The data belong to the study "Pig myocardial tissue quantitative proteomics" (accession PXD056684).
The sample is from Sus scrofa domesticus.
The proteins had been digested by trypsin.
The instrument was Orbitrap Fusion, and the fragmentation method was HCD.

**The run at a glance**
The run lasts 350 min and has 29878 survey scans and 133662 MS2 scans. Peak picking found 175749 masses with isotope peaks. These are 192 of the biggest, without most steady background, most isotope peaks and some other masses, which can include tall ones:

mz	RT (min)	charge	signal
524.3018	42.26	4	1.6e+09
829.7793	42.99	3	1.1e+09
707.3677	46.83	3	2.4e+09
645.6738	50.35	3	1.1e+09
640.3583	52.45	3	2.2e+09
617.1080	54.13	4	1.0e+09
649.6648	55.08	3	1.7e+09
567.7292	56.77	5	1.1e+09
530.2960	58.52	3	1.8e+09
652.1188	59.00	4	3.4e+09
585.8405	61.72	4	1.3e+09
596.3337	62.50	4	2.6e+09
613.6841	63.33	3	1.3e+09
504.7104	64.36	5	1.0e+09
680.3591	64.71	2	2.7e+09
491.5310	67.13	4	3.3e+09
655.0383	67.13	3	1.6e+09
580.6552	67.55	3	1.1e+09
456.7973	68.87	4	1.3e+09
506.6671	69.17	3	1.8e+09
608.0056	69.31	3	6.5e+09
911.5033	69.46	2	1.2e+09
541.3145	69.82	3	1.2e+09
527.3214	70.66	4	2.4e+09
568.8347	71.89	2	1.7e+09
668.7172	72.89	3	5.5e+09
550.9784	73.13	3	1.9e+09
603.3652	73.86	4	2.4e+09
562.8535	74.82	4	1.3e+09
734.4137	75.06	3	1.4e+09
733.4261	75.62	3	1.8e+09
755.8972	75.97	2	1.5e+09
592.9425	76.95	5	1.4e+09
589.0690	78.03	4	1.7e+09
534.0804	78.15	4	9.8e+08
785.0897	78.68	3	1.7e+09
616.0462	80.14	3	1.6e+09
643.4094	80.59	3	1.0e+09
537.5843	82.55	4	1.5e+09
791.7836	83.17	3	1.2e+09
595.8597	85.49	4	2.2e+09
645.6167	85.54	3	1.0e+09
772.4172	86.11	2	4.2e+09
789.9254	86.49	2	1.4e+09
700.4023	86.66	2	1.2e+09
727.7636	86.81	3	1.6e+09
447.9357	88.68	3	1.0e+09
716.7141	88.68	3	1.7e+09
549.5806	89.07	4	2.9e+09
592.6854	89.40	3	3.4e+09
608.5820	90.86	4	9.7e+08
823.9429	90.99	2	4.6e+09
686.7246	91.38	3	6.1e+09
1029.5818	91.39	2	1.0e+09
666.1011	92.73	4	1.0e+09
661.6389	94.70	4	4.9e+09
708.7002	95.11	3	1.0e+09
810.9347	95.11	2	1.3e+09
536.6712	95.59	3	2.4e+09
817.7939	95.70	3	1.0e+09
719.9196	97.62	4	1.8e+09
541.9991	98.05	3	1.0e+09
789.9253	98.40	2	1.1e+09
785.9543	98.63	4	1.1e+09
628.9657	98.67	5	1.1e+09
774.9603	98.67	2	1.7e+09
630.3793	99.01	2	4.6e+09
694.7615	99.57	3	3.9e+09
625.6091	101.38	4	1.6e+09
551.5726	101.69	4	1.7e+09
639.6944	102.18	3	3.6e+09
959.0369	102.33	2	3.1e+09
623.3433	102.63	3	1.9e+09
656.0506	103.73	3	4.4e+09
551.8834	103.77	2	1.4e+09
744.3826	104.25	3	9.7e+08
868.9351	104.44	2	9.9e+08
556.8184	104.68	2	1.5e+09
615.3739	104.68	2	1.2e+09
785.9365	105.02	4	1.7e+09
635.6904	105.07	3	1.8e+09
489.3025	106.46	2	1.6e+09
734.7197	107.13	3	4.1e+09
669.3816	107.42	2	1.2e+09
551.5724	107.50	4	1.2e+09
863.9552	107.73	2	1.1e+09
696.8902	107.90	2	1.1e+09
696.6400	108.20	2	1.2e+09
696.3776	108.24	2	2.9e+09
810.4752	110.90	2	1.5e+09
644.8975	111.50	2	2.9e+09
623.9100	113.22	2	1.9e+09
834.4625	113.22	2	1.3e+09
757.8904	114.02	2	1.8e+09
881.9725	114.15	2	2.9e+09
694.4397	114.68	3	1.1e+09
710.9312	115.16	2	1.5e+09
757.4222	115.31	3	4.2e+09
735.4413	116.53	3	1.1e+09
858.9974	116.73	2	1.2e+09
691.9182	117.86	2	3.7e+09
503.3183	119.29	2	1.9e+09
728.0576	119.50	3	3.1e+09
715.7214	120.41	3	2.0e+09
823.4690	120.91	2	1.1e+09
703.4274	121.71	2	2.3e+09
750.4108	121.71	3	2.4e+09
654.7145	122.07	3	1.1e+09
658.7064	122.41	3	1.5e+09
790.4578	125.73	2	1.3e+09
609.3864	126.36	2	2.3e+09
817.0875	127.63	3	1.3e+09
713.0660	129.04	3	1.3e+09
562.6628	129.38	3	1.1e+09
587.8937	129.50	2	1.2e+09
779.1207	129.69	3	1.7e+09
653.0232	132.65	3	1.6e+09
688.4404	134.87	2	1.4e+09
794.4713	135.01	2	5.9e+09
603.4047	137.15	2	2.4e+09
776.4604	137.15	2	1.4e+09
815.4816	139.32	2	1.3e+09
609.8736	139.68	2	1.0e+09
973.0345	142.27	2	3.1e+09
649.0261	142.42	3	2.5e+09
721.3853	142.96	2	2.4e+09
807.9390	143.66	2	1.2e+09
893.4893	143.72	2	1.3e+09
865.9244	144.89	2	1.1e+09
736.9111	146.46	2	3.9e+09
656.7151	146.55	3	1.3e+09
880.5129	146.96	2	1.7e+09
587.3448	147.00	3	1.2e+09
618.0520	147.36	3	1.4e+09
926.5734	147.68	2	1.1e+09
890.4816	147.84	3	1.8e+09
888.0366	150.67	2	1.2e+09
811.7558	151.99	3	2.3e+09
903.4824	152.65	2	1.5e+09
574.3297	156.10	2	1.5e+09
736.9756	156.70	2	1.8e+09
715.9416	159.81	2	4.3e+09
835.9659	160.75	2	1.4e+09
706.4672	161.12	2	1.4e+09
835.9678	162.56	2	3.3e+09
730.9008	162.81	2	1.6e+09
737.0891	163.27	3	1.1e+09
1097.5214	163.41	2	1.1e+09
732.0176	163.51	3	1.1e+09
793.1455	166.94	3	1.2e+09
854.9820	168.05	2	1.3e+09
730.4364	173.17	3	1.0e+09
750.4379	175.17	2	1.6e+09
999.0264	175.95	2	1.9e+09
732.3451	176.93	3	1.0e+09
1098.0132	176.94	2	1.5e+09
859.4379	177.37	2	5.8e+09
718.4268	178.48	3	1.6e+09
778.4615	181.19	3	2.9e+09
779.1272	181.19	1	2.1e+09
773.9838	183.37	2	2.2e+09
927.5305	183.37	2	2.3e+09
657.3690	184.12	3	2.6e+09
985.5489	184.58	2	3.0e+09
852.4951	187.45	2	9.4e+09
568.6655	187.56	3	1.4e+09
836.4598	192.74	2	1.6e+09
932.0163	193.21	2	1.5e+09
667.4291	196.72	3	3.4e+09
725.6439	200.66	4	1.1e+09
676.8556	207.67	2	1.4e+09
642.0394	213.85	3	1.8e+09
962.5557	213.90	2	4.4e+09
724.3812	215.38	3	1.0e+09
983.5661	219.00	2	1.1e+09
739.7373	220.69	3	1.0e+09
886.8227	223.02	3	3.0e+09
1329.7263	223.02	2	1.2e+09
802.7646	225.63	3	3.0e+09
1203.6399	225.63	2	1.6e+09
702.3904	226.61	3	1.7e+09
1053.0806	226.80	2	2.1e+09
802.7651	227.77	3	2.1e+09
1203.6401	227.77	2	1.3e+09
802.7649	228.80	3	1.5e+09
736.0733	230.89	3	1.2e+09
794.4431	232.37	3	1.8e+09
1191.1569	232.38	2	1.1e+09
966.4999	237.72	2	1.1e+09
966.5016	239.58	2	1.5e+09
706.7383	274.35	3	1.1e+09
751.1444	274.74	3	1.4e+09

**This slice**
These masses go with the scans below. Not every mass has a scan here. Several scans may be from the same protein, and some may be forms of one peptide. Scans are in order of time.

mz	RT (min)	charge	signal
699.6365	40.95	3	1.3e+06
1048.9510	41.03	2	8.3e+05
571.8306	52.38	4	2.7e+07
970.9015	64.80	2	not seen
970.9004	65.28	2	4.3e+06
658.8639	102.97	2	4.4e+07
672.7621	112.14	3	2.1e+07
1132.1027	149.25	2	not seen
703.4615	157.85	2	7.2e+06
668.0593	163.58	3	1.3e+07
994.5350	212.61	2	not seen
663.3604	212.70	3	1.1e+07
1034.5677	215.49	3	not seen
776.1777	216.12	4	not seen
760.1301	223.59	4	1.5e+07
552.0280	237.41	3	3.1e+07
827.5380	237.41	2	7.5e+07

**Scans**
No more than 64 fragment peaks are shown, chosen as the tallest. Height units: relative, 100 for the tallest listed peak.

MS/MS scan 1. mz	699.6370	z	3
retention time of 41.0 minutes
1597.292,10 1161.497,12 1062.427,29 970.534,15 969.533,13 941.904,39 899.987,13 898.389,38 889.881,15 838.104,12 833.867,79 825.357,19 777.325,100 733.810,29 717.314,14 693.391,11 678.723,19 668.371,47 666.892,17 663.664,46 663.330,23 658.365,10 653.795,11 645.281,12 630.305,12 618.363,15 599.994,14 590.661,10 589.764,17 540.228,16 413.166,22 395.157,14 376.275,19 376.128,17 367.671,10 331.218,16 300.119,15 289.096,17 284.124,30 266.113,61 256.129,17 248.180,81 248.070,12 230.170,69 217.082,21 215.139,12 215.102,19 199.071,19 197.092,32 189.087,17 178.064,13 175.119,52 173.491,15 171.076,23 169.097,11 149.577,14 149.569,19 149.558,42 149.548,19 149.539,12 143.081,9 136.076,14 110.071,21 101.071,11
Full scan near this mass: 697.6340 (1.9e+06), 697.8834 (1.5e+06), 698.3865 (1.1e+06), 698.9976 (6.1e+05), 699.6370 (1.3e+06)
Peak assignments:
* 175.119 = y1 +R
* 331.218 = y2 +R
* 367.671 = y5^2 +NC(cam)E
* 540.228 = y8^2 +SEE
* 589.764 = y9^2 +V
* 653.795 = y10^2 +Q
* 733.810 = y11^2 +C(cam)
* 777.325 = y12^2 +S
* 833.867 = y13^2 +L
* 898.389 = y14^2 +E
* 941.904 = y15^2 +S
* 215.102 = b2 +(ac)-AT
* 717.314 = y5-17
* 1062.427 = y8-17
* 1161.497 = y9-17
* 645.281 = y10-17^2
* 825.357 = y13-17^2
* 889.881 = y14-17^2
* 197.092 = b2-18
* 284.124 = b3-18
* 413.166 = b4-18
* 171.076 = TS-18 internal
* 189.087 = TS internal
* 199.071 = SE-18 internal
* 217.082 = SE internal
* 248.070 = SC(cam) internal
* 289.096 = C(cam)Q internal
* 376.128 = SC(cam)Q internal
* 101.071 = Imm-Q
Possible peptides:
  (ac)-ATSELSC(cam)QVSEENC(cam)ERR (very high, 99%)
Protein: Telethonin (TCAP, A0A8D1BWV1)

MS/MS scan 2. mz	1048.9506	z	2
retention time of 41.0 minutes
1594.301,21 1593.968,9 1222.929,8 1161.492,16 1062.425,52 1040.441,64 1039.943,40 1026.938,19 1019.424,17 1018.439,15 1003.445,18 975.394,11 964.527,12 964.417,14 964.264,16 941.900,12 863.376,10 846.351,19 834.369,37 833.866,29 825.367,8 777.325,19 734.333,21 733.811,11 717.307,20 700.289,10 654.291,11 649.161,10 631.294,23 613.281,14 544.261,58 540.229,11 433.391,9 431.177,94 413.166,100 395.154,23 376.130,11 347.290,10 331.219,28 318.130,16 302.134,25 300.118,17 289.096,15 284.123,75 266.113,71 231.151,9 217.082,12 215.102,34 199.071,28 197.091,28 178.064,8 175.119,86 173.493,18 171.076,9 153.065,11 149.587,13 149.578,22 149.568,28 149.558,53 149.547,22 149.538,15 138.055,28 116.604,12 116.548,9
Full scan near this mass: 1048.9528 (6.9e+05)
The same neutral mass as scan 1, at another charge and at about the same time. The peaks in common include scan 1's b2, y1, y2, y8^2, y11^2, y12^2, y13^2 and y15^2.
Peak assignments:
* 175.119 = y1 +R
* 331.219 = y2 +R
* 734.333 = y5 +NC(cam)E
* 863.376 = y6 +E
* 540.229 = y8^2 +SE
* 733.811 = y11^2 +C(cam)QV
* 777.325 = y12^2 +S
* 833.866 = y13^2 +L
* 941.900 = y15^2 +SE
* 215.102 = b2 +(ac)-AT
* 302.134 = b3 +S
* 431.177 = b4 +E
* 544.261 = b5 +L
* 631.294 = b6 +S
* 717.307 = y5-17
* 846.351 = y6-17
* 975.394 = y7-17
* 1062.425 = y8-17
* 1161.492 = y9-17
* 197.091 = b2-18
* 284.123 = b3-18
* 413.166 = b4-18
* 613.281 = b6-18
* 1039.943 = p-18^2
* 1040.441 = p-17^2
* 199.071 = SE-18 internal
* 217.082 = SE internal
* 289.096 = C(cam)Q internal
* 300.118 = TSE-18 internal
* 318.130 = TSE internal
* 376.130 = SC(cam)Q internal
* 834.369 = y13^2 iso1
Possible peptides:
  (ac)-ATSELSC(cam)QVSEENC(cam)ERR (very high, 99%)
Protein: Telethonin (TCAP, A0A8D1BWV1)

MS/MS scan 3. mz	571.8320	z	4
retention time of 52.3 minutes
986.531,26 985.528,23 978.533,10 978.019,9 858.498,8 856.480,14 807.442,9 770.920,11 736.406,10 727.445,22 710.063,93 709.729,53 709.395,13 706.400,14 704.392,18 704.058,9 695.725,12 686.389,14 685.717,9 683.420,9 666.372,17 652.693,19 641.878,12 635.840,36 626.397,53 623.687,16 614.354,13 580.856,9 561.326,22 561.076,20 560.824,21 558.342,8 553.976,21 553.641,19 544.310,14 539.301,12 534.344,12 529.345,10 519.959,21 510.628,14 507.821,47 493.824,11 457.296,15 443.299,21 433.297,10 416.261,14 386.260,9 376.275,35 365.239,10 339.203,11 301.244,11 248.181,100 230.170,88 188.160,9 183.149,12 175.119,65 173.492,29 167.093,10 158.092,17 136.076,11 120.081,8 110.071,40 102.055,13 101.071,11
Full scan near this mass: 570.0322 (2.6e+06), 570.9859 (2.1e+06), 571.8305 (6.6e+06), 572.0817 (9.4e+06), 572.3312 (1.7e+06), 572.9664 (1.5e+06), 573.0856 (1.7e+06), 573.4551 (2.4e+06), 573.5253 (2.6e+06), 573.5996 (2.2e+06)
Peak assignments:
* 175.119 = y1 +R
* 416.261 = y3 +QL
* 529.345 = y4 +I
* 626.397 = y5 +P
* 727.445 = y6 +T
* 856.480 = y7 +E
* 985.528 = y8 +E
* 635.840 = y10^2 +ER
* 978.533 = y15^2
* 652.693 = y15^3
* 386.260 = b2 +(tmt)-VG
* 457.296 = b3 +A
* 443.299 = b5^2 +AK(tmt)
* 507.821 = b6^2 +E
* 519.959 = b10^3
* 553.641 = b11^3 +T
* 623.687 = b13^3 +PI
* 666.372 = b14^3 +Q
* 158.092 = y1-17
* 641.878 = b8-17^2
* 706.400 = b9-17^2
* 770.920 = b10-17^2
* 301.244 = a1
* 339.203 = PIQ internal
* 558.342 = AK(tmt)E internal
* 101.071 = Imm-Q
* 102.055 = Imm-E
* 230.170 = tag ion
* 553.976 = b11^3 iso1
* 986.531 = y8 iso1
Possible peptides:
  (tmt)-VGAAK(tmt)EEREETPIQLR (very high, 99%)
Protein: Telethonin (TCAP, A0A8D1BWV1)

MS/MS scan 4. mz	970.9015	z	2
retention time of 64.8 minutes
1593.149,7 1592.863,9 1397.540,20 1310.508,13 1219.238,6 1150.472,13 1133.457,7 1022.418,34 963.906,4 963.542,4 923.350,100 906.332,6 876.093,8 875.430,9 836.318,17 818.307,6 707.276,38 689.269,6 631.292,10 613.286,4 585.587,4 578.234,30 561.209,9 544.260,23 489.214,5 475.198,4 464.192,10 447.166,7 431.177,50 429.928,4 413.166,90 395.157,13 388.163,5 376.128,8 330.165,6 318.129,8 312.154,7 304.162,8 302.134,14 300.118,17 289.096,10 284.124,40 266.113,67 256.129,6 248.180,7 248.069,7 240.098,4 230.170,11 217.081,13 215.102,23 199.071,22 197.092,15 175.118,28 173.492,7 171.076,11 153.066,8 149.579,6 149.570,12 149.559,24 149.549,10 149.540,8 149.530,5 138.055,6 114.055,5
Against scan 2, this peptide measures about 156.10 Da lighter. Recurring here: scan 2's b2, b3, b4, b5, b6 and y1. Moved by the same mass: that scan's y5 to 578.234 (y4 here), y6 to 707.276 (y5 here).
Peak assignments:
* 175.118 = y1 +R
* 304.162 = y2 +E
* 464.192 = y3 +C(cam)
* 578.234 = y4 +N
* 707.276 = y5 +E
* 836.318 = y6 +E
* 923.350 = y7 +S
* 1022.418 = y8 +V
* 1150.472 = y9 +Q
* 1310.508 = y10 +C(cam)
* 1397.540 = y11 +S
* 114.055 = b1 +(ac)-A
* 215.102 = b2 +T
* 302.134 = b3 +S
* 431.177 = b4 +E
* 544.260 = b5 +L
* 631.292 = b6 +S
* 447.166 = y3-17
* 561.209 = y4-17
* 689.269 = y5-18
* 818.307 = y6-18
* 906.332 = y7-17
* 1133.457 = y9-17
* 197.092 = b2-18
* 284.124 = b3-18
* 413.166 = b4-18
* 613.286 = b6-18
* 199.071 = SE-18 internal
* 217.081 = SE internal
* 248.069 = SC(cam) internal
* 289.096 = C(cam)Q internal
* 300.118 = TSE-18 internal
* 312.154 = SEL-18 internal
* 318.129 = TSE internal
* 330.165 = SEL internal
* 376.128 = SC(cam)Q internal
* 388.163 = C(cam)QV internal
* 475.198 = SC(cam)QV internal
* 489.214 = LSC(cam)Q internal
Possible peptides:
  (ac)-ATSELSC(cam)QVSEENC(cam)ER (very high, 99%)
Protein: Telethonin (TCAP, A0A8D1BWV1)

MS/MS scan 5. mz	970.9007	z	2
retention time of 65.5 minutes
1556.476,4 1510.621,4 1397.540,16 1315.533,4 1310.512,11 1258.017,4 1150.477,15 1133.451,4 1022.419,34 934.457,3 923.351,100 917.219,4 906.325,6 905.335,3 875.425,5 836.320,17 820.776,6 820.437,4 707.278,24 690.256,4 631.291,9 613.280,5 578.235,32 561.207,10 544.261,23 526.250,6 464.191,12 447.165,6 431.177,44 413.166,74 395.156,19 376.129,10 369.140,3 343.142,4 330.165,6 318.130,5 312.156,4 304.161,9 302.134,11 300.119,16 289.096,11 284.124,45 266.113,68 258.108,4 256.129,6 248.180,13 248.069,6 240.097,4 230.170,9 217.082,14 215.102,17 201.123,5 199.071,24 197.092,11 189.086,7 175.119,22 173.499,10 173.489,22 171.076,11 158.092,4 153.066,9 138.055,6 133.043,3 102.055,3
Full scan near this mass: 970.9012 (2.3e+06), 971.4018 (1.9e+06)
Same precursor as scan 4. The peaks in common include that scan's y4, y5, y6, y7, y8, y9, y10 and y11.
Peak assignments:
* 175.119 = y1 +R
* 304.161 = y2 +E
* 464.191 = y3 +C(cam)
* 578.235 = y4 +N
* 707.278 = y5 +E
* 836.320 = y6 +E
* 923.351 = y7 +S
* 1022.419 = y8 +V
* 1150.477 = y9 +Q
* 1310.512 = y10 +C(cam)
* 1397.540 = y11 +S
* 1510.621 = y12 +L
* 215.102 = b2 +(ac)-AT
* 302.134 = b3 +S
* 431.177 = b4 +E
* 544.261 = b5 +L
* 631.291 = b6 +S
* 158.092 = y1-17
* 447.165 = y3-17
* 561.207 = y4-17
* 690.256 = y5-17
* 905.335 = y7-18
* 906.325 = y7-17
* 1133.451 = y9-17
* 197.092 = b2-18
* 284.124 = b3-18
* 413.166 = b4-18
* 526.250 = b5-18
* 613.280 = b6-18
* 171.076 = TS-18 internal
* 189.086 = TS internal
* 199.071 = SE-18 internal
* 201.123 = LS internal
* 217.082 = SE internal
* 248.069 = SC(cam) internal
* 289.096 = C(cam)Q internal
* 300.119 = TSE-18 internal
* 312.156 = SEL-18 internal
* 318.130 = TSE internal
* 330.165 = SEL internal
* 376.129 = SC(cam)Q internal
* 102.055 = Imm-E
* 133.043 = Imm-C(cam)
Possible peptides:
  (ac)-ATSELSC(cam)QVSEENC(cam)ER (very high, 99%)
Protein: Telethonin (TCAP, A0A8D1BWV1)

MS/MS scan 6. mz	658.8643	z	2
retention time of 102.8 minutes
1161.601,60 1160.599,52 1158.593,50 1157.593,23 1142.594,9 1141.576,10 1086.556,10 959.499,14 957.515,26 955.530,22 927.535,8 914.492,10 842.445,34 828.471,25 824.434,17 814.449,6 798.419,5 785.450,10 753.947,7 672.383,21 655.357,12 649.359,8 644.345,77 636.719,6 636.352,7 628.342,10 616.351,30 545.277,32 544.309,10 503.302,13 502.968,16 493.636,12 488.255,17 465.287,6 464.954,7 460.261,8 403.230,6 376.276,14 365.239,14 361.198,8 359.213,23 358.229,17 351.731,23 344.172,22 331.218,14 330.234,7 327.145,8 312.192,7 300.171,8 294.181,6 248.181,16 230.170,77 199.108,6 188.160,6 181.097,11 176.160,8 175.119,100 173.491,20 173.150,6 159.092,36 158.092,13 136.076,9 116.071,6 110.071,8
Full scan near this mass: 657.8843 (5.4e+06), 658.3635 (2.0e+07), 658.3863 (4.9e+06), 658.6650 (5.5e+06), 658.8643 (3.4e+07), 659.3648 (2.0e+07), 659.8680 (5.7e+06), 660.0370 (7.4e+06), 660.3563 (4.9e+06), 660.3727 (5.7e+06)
Peak assignments:
* 175.119 = y1 +R
* 361.198 = y2 +W
* 672.383 = y5 +PTL
* 828.471 = y7 +GV
* 957.515 = y8 +E
* 359.213 = b1 +(tmt)-E
* 488.255 = b2 +E
* 545.277 = b3 +G
* 644.345 = b4 +V
* 842.445 = b6 +PT
* 955.530 = b7 +L
* 158.092 = y1-17
* 344.172 = y2-17
* 655.357 = y5-17
* 824.434 = b6-18
* 331.218 = a1
* 460.261 = a2
* 616.351 = a4
* 814.449 = a6
* 927.535 = a7
* 649.359 = p-18^2
* 181.097 = PT-18 internal
* 199.108 = PT internal
* 294.181 = PTL-18 internal
* 300.171 = LW internal
* 312.192 = PTL internal
* 159.092 = Imm-W
* 230.170 = tag ion
Possible peptides:
  (tmt)-EEGVPTLWR at M+1 (high, 90%)
Protein: Mitochondrial 2-oxoglutarate/malate carrier protein (SLC25A11, F1RFX9)

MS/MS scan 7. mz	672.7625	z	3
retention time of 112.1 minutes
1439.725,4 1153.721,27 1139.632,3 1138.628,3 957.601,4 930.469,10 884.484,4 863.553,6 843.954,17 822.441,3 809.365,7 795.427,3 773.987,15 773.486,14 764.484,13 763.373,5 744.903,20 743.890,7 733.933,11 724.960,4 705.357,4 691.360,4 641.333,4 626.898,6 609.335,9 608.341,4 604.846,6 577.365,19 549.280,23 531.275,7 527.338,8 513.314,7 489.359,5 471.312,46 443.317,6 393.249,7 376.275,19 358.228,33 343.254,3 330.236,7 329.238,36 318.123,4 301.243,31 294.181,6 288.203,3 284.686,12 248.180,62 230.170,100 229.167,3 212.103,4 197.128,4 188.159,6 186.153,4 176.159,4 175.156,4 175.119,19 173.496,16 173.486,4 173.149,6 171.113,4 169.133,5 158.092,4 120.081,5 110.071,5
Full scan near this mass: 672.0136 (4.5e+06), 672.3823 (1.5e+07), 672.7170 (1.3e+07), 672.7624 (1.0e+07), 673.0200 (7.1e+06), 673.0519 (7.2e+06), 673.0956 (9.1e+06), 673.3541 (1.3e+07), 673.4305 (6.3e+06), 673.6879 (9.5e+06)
Peak assignments:
* 175.119 = y1 +R
* 288.203 = y2 +L
* 513.314 = y5 +PGA
* 957.601 = y7 +SK(tmt)
* 1153.721 = y9 +PV
* 577.365 = y9^2
* 626.898 = y10^2 +V
* 724.960 = y12^2 +PV
* 773.486 = y13^2 +P
* 358.228 = b1 +(tmt)-Q
* 471.312 = b2 +L
* 764.484 = b5 +PPV
* 863.553 = b6 +V
* 158.092 = y1-17
* 330.236 = a1
* 443.317 = a2
* 294.181 = PPV internal
* 393.249 = PPVV internal
* 230.170 = tag ion
* 773.987 = y13^2 iso1
Possible peptides:
  (tmt)-QLPPVVPVSK(tmt)PGALR (very high, 99%)
Protein: Telethonin (TCAP, A0A8D1BWV1)

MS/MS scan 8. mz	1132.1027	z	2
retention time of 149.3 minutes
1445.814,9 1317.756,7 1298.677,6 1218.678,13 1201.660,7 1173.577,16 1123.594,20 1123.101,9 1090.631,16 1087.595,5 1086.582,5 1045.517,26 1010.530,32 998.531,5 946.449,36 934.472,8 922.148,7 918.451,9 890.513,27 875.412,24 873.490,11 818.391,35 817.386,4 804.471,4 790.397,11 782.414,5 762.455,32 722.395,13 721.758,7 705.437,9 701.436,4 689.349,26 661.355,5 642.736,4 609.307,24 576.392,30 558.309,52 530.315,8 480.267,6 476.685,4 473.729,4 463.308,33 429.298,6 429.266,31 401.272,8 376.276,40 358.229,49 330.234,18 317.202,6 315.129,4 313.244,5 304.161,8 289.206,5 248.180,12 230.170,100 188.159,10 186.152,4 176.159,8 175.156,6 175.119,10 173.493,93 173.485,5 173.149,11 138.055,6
Peak assignments:
* 376.276 = y1 +K(tmt)
* 463.308 = y2 +S
* 576.392 = y3 +L
* 705.437 = y4 +E
* 762.455 = y5 +G
* 890.513 = y6 +Q
* 1090.631 = y8 +SI
* 1218.678 = y9 +Q
* 1317.756 = y10 +V
* 1445.814 = y12 +GA
* 358.229 = b1 +(tmt)-Q
* 429.266 = b2 +A
* 558.309 = b3 +E
* 689.349 = b4 +M
* 818.391 = b5 +E
* 875.412 = b6 +G
* 946.449 = b7 +A
* 1045.517 = b8 +V
* 1173.577 = b9 +Q
* 873.490 = y6-17
* 1201.660 = y9-17
* 330.234 = a1
* 401.272 = a2
* 530.315 = a3
* 661.355 = a4
* 790.397 = a5
* 918.451 = a7
* 1123.101 = p-18^2
* 1123.594 = p-17^2
* 315.129 = QGE internal
* 230.170 = tag ion
Possible peptides:
  (tmt)-QAEMEGAVQSIQGELSK(tmt) (very high, 99%)
Protein: Caveolae associated protein 1 (A0A8D1CV09)

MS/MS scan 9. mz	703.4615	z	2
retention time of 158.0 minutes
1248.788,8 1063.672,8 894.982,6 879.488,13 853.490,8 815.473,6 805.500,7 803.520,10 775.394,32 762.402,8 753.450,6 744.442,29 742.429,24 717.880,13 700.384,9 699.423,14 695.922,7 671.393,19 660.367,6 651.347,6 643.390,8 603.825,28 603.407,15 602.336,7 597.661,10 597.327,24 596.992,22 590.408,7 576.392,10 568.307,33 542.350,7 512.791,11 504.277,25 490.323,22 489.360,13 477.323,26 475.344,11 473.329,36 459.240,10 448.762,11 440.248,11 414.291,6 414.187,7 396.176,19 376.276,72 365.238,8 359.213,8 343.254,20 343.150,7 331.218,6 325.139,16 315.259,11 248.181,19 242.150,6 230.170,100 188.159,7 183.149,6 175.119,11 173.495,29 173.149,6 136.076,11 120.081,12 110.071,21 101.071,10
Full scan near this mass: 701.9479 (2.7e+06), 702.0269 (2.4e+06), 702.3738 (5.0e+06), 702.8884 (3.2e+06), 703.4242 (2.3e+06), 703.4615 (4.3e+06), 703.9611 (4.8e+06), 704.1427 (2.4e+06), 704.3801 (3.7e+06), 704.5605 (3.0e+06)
Peak assignments:
* 376.276 = y1 +K(tmt)
* 475.344 = y2 +V
* 576.392 = y3 +T
* 803.520 = y5 +VQ
* 1063.672 = y7 +FL
* 343.254 = b1 +(tmt)-L
* 490.323 = b2 +F
* 603.407 = b3 +L
* 315.259 = a1
* 101.071 = Imm-Q
* 120.081 = Imm-F
* 230.170 = tag ion
Possible peptides:
  (tmt)-LFLVQTVK(tmt) (very high, 99%)
Protein: Latexin (LXN, A0A8D1I9F1)

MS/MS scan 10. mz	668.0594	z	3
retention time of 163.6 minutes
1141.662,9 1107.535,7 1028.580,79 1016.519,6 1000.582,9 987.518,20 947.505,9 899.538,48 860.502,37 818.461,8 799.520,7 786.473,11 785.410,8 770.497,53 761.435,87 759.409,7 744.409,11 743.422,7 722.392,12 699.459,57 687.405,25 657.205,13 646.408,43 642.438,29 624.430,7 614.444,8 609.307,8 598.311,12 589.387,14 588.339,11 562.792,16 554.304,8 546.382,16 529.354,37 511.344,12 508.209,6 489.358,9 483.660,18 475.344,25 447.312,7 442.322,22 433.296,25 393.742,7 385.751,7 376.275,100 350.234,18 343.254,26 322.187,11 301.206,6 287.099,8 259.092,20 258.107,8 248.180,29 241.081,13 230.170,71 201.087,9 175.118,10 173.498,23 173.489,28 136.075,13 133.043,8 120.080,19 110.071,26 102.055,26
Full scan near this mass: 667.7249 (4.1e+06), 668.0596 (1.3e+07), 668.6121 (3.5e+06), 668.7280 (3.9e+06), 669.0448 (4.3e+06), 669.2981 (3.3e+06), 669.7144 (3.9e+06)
Peak assignments:
* 376.275 = y1 +K(tmt)
* 489.358 = y2 +I
* 343.254 = b1 +(tmt)-L
* 442.322 = b2 +V
* 770.497 = b5 +LNT
* 899.538 = b6 +E
* 102.055 = Imm-E
* 230.170 = tag ion
Possible peptides:
  (tmt)-LVLNTEVM(ox)APEAIK(tmt) (moderate, 65%)
Protein: Cholesterol side-chain cleavage enzyme, mitochondrial (CYP11A1, P10612), if the peptide is right
Probable second peptide in the scan: (tmt)-AMGVVVATGVNTEIGK(tmt) [z=3] - y2 433.296, y3 546.382, b4 588.339, b5 687.405, b6 786.473

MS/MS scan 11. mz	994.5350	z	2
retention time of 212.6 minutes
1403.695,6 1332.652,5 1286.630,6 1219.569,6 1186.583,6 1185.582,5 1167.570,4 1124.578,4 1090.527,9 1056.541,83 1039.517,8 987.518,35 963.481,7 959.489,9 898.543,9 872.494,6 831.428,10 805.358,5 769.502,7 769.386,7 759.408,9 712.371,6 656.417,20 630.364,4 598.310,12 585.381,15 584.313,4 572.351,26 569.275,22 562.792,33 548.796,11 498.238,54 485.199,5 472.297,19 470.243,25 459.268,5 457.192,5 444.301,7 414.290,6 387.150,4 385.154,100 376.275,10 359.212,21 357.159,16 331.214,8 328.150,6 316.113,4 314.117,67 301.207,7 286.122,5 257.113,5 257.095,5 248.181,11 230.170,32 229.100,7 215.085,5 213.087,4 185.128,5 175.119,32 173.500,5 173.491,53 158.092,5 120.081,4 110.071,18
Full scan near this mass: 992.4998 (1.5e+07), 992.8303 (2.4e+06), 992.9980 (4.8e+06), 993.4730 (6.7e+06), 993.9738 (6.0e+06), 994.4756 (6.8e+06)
Peak assignments:
* 175.119 = y1 +R
* 805.358 = y7
* 1090.527 = y10 +TAL
* 1219.569 = y11 +E
* 1332.652 = y12 +L
* 1403.695 = y13 +A
* 359.212 = b1 +(tmt)-E
* 472.297 = b2 +L
* 585.381 = b3 +L
* 656.417 = b4 +A
* 769.502 = b5 +L
* 898.543 = b6 +E
* 158.092 = y1-17
* 331.214 = a1
* 444.301 = a2
* 230.170 = tag ion
Possible peptides:
  (tmt)-ELLALETALGGQC(cam)LDR (very high, 99%)
Protein: Telethonin (TCAP, A0A8D1BWV1)

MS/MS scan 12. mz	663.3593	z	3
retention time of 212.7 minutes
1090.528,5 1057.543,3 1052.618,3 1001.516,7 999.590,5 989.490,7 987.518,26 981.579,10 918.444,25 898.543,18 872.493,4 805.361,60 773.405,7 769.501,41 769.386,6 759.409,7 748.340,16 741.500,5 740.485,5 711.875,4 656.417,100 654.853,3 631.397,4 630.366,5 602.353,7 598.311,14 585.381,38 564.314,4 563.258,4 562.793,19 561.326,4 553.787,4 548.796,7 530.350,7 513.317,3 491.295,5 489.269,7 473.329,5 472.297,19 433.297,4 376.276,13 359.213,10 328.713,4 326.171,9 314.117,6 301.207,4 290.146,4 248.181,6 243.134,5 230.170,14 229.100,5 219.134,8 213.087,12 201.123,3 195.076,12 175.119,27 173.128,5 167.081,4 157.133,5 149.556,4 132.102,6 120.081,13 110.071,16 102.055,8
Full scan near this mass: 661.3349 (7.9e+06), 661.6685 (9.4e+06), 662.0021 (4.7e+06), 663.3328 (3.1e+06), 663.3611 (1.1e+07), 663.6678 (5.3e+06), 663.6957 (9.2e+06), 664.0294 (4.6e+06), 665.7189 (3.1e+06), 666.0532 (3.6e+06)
The same neutral mass as scan 11, in a different charge state and at about the same time. The peaks in common include scan 11's b2, b3, b4, b5, b6, y1, y7 and y10.
Peak assignments:
* 175.119 = y1 +R
* 290.146 = y2 +D
* 563.258 = y4 +C(cam)L
* 748.340 = y6 +GQ
* 805.361 = y7 +G
* 918.444 = y8 +L
* 989.490 = y9 +A
* 1090.528 = y10 +T
* 359.213 = b1 +(tmt)-E
* 472.297 = b2 +L
* 585.381 = b3 +L
* 656.417 = b4 +A
* 769.501 = b5 +L
* 898.543 = b6 +E
* 999.590 = b7 +T
* 981.579 = b7-18
* 1052.618 = b8-18
* 243.134 = LE internal
* 102.055 = Imm-E
* 230.170 = tag ion
Possible peptides:
  (tmt)-ELLALETALGGQC(cam)LDR (very high, 99%)
Protein: Telethonin (TCAP, A0A8D1BWV1)

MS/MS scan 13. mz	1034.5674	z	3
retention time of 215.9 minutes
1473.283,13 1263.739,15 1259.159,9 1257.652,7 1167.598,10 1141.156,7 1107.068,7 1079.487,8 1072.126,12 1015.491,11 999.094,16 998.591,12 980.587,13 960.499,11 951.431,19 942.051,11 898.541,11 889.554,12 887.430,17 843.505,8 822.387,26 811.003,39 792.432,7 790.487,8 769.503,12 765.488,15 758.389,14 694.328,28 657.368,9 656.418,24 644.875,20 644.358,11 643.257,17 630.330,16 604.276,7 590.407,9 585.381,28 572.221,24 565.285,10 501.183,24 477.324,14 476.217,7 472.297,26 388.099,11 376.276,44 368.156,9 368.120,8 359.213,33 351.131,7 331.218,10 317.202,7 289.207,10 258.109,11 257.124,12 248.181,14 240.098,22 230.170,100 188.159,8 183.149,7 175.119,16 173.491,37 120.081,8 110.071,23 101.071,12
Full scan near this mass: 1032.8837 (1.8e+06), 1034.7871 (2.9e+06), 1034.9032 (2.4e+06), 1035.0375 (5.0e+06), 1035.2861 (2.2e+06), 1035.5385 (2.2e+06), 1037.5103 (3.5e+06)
Relative to scan 12, this peptide measures about 1113.62 Da heavier. Shared peaks include scan 12's b1, b2, b3, b4, b5 and b6.
Peak assignments:
* 376.276 = y1 +K(tmt)
* 477.324 = y2 +T
* 590.407 = y3 +I
* 790.487 = y5 +AE
* 889.554 = y6 +V
* 644.875 = y9^2 +RQD
* 1259.159 = y21^2
* 359.213 = b1 +(tmt)-E
* 472.297 = b2 +L
* 585.381 = b3 +L
* 656.418 = b4 +A
* 769.503 = b5 +L
* 898.541 = b6 +E
* 1107.068 = b18^2
* 331.218 = a1
* 101.071 = Imm-Q
* 230.170 = tag ion
Possible peptides:
  (tmt)-ELLALETALGGQC(cam)LDRQDVAEITK(tmt) (very high, 99%)
Protein: Telethonin (TCAP, A0A8D1BWV1)

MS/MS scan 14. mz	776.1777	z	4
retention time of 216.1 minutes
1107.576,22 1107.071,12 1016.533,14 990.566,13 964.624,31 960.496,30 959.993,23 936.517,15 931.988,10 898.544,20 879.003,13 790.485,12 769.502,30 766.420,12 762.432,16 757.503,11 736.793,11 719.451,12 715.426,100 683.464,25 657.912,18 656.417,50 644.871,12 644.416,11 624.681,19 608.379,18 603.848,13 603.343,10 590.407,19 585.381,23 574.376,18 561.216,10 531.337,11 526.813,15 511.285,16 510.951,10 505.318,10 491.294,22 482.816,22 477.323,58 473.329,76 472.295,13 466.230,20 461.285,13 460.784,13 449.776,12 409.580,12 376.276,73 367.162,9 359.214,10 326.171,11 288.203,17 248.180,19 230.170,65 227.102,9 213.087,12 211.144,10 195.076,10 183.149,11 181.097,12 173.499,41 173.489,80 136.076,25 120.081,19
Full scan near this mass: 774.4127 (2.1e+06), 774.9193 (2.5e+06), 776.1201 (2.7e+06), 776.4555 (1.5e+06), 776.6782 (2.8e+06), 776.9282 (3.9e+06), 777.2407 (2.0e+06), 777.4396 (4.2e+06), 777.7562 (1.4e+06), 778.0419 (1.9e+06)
The same neutral mass as scan 13, at another charge and at about the same time. Shared peaks include scan 13's b5, b6, b18^2, y1, y2, y3, y5 and y9^2.
Peak assignments:
* 376.276 = y1 +K(tmt)
* 477.323 = y2 +T
* 590.407 = y3 +I
* 719.451 = y4 +E
* 790.485 = y5 +A
* 644.871 = y9^2
* 959.993 = y15^2
* 1016.533 = y16^2 +L
* 359.214 = b1 +(tmt)-E
* 472.295 = b2 +L
* 585.381 = b3 +L
* 656.417 = b4 +A
* 769.502 = b5 +L
* 898.544 = b6 +E
* 1107.071 = b18^2
* 230.170 = tag ion
* 960.496 = y15^2 iso1
* 1107.576 = b18^2 iso1
Possible peptides:
  (tmt)-ELLALETALGGQC(cam)LDRQDVAEITK(tmt) (very high, 99%)
Protein: Telethonin (TCAP, A0A8D1BWV1)

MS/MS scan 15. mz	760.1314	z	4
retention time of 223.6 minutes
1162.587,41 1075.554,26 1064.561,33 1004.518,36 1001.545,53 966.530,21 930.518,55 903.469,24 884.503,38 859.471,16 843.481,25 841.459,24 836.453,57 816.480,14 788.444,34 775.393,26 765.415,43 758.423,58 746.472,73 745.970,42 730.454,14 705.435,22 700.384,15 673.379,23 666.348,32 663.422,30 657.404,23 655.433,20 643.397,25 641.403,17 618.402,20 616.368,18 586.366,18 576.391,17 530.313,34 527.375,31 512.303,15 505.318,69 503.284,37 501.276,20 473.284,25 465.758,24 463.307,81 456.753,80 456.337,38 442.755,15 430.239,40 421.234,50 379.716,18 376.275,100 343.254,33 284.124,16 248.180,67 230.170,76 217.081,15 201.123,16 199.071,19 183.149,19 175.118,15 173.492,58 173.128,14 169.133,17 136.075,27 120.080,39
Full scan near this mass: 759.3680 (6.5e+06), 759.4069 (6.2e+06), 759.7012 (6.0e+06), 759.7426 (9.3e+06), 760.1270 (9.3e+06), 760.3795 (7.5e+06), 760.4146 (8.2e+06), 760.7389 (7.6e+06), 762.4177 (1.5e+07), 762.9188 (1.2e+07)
Peak assignments: no ion series assigned
Possible peptides: not identified
A peptide near this m/z would explain some peaks: (tmt)-AAASLDTAALSATDMALALNR [z=3] - y1 175.118, y4 473.284, b4 530.313, y5 586.366, b5 643.397, y6 657.404, b6 758.423, y7 788.444, b7 859.471, y8 903.469, b9 1001.545, y9 1004.518, y10 1075.554, y11 1162.587

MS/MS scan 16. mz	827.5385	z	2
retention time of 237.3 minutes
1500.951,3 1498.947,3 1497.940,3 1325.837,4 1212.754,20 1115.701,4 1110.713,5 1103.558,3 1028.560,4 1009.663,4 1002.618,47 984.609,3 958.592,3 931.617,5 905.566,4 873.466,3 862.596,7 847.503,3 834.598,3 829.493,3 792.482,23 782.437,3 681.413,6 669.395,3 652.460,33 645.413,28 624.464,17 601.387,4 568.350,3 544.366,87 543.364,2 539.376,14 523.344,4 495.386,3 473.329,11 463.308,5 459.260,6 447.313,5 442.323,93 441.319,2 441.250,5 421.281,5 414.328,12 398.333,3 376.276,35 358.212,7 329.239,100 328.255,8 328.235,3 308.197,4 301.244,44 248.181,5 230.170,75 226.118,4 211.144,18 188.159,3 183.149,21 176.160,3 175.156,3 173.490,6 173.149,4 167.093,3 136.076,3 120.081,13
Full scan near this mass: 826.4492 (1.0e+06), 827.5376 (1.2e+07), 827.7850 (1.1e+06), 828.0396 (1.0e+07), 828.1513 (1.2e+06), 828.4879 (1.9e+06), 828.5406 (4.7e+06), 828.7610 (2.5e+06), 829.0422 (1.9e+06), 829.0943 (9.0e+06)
Peak assignments:
* 376.276 = y1 +K(tmt)
* 447.313 = y2 +A
* 544.366 = y3 +P
* 645.413 = y4 +T
* 792.482 = y5 +F
* 905.566 = y6 +I
* 1002.618 = y7 +P
* 1115.701 = y8 +L
* 1212.754 = y9 +P
* 1325.837 = y10 +L
* 329.239 = b1 +(tmt)-V
* 442.323 = b2 +L
* 539.376 = b3 +P
* 652.460 = b4 +L
* 862.596 = b6 +PI
* 1009.663 = b7 +F
* 1110.713 = b8 +T
* 984.609 = y7-18
* 301.244 = a1
* 414.328 = a2
* 624.464 = a4
* 834.598 = a6
* 183.149 = LP-28 internal
* 211.144 = LP internal
* 308.197 = PLP internal
* 358.212 = PIF internal
* 421.281 = LPLP internal
* 459.260 = PIFT internal
* 568.350 = PLPIF internal
* 669.395 = PLPIFT internal
* 120.081 = Imm-F
* 230.170 = tag ion
Possible peptides:
  (tmt)-VLPLPIFTPAK(tmt) (very high, 99%)
Protein: Telethonin (TCAP, A0A8D1BWV1)

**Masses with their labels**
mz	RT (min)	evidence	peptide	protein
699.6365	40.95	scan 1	(ac)-ATSELSC(cam)QVSEENC(cam)ERR	TCAP
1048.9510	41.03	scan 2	(ac)-ATSELSC(cam)QVSEENC(cam)ERR	TCAP
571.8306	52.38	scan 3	(tmt)-VGAAK(tmt)EEREETPIQLR	TCAP
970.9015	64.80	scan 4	(ac)-ATSELSC(cam)QVSEENC(cam)ER	TCAP
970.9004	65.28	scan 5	(ac)-ATSELSC(cam)QVSEENC(cam)ER	TCAP
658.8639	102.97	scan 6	(tmt)-EEGVPTLWR at M+1	SLC25A11
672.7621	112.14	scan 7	(tmt)-QLPPVVPVSK(tmt)PGALR	TCAP
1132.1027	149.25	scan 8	(tmt)-QAEMEGAVQSIQGELSK(tmt)	Caveolae associated protein 1 (A0A8D1CV09)
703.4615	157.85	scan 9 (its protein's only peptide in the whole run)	(tmt)-LFLVQTVK(tmt)	LXN (rests on one peptide)
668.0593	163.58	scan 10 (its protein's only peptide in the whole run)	(tmt)-LVLNTEVM(ox)APEAIK(tmt) (uncertain)	CYP11A1, if the peptide is right (rests on one peptide)
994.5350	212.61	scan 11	(tmt)-ELLALETALGGQC(cam)LDR	TCAP
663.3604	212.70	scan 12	(tmt)-ELLALETALGGQC(cam)LDR	TCAP
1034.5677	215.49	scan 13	(tmt)-ELLALETALGGQC(cam)LDRQDVAEITK(tmt)	TCAP
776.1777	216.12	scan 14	(tmt)-ELLALETALGGQC(cam)LDRQDVAEITK(tmt)	TCAP
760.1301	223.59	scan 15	unknown	-
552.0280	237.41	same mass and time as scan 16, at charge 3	(tmt)-VLPLPIFTPAK(tmt)	TCAP
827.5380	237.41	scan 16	(tmt)-VLPLPIFTPAK(tmt)	TCAP

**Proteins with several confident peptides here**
- Scans 1, 2, 3, 4, 5, 7, 11, 12, 13, 14 and 16: 7 peptides of Telethonin (TCAP, A0A8D1BWV1). These scans cover residues 2-18 and 64-129 of its 143 residues.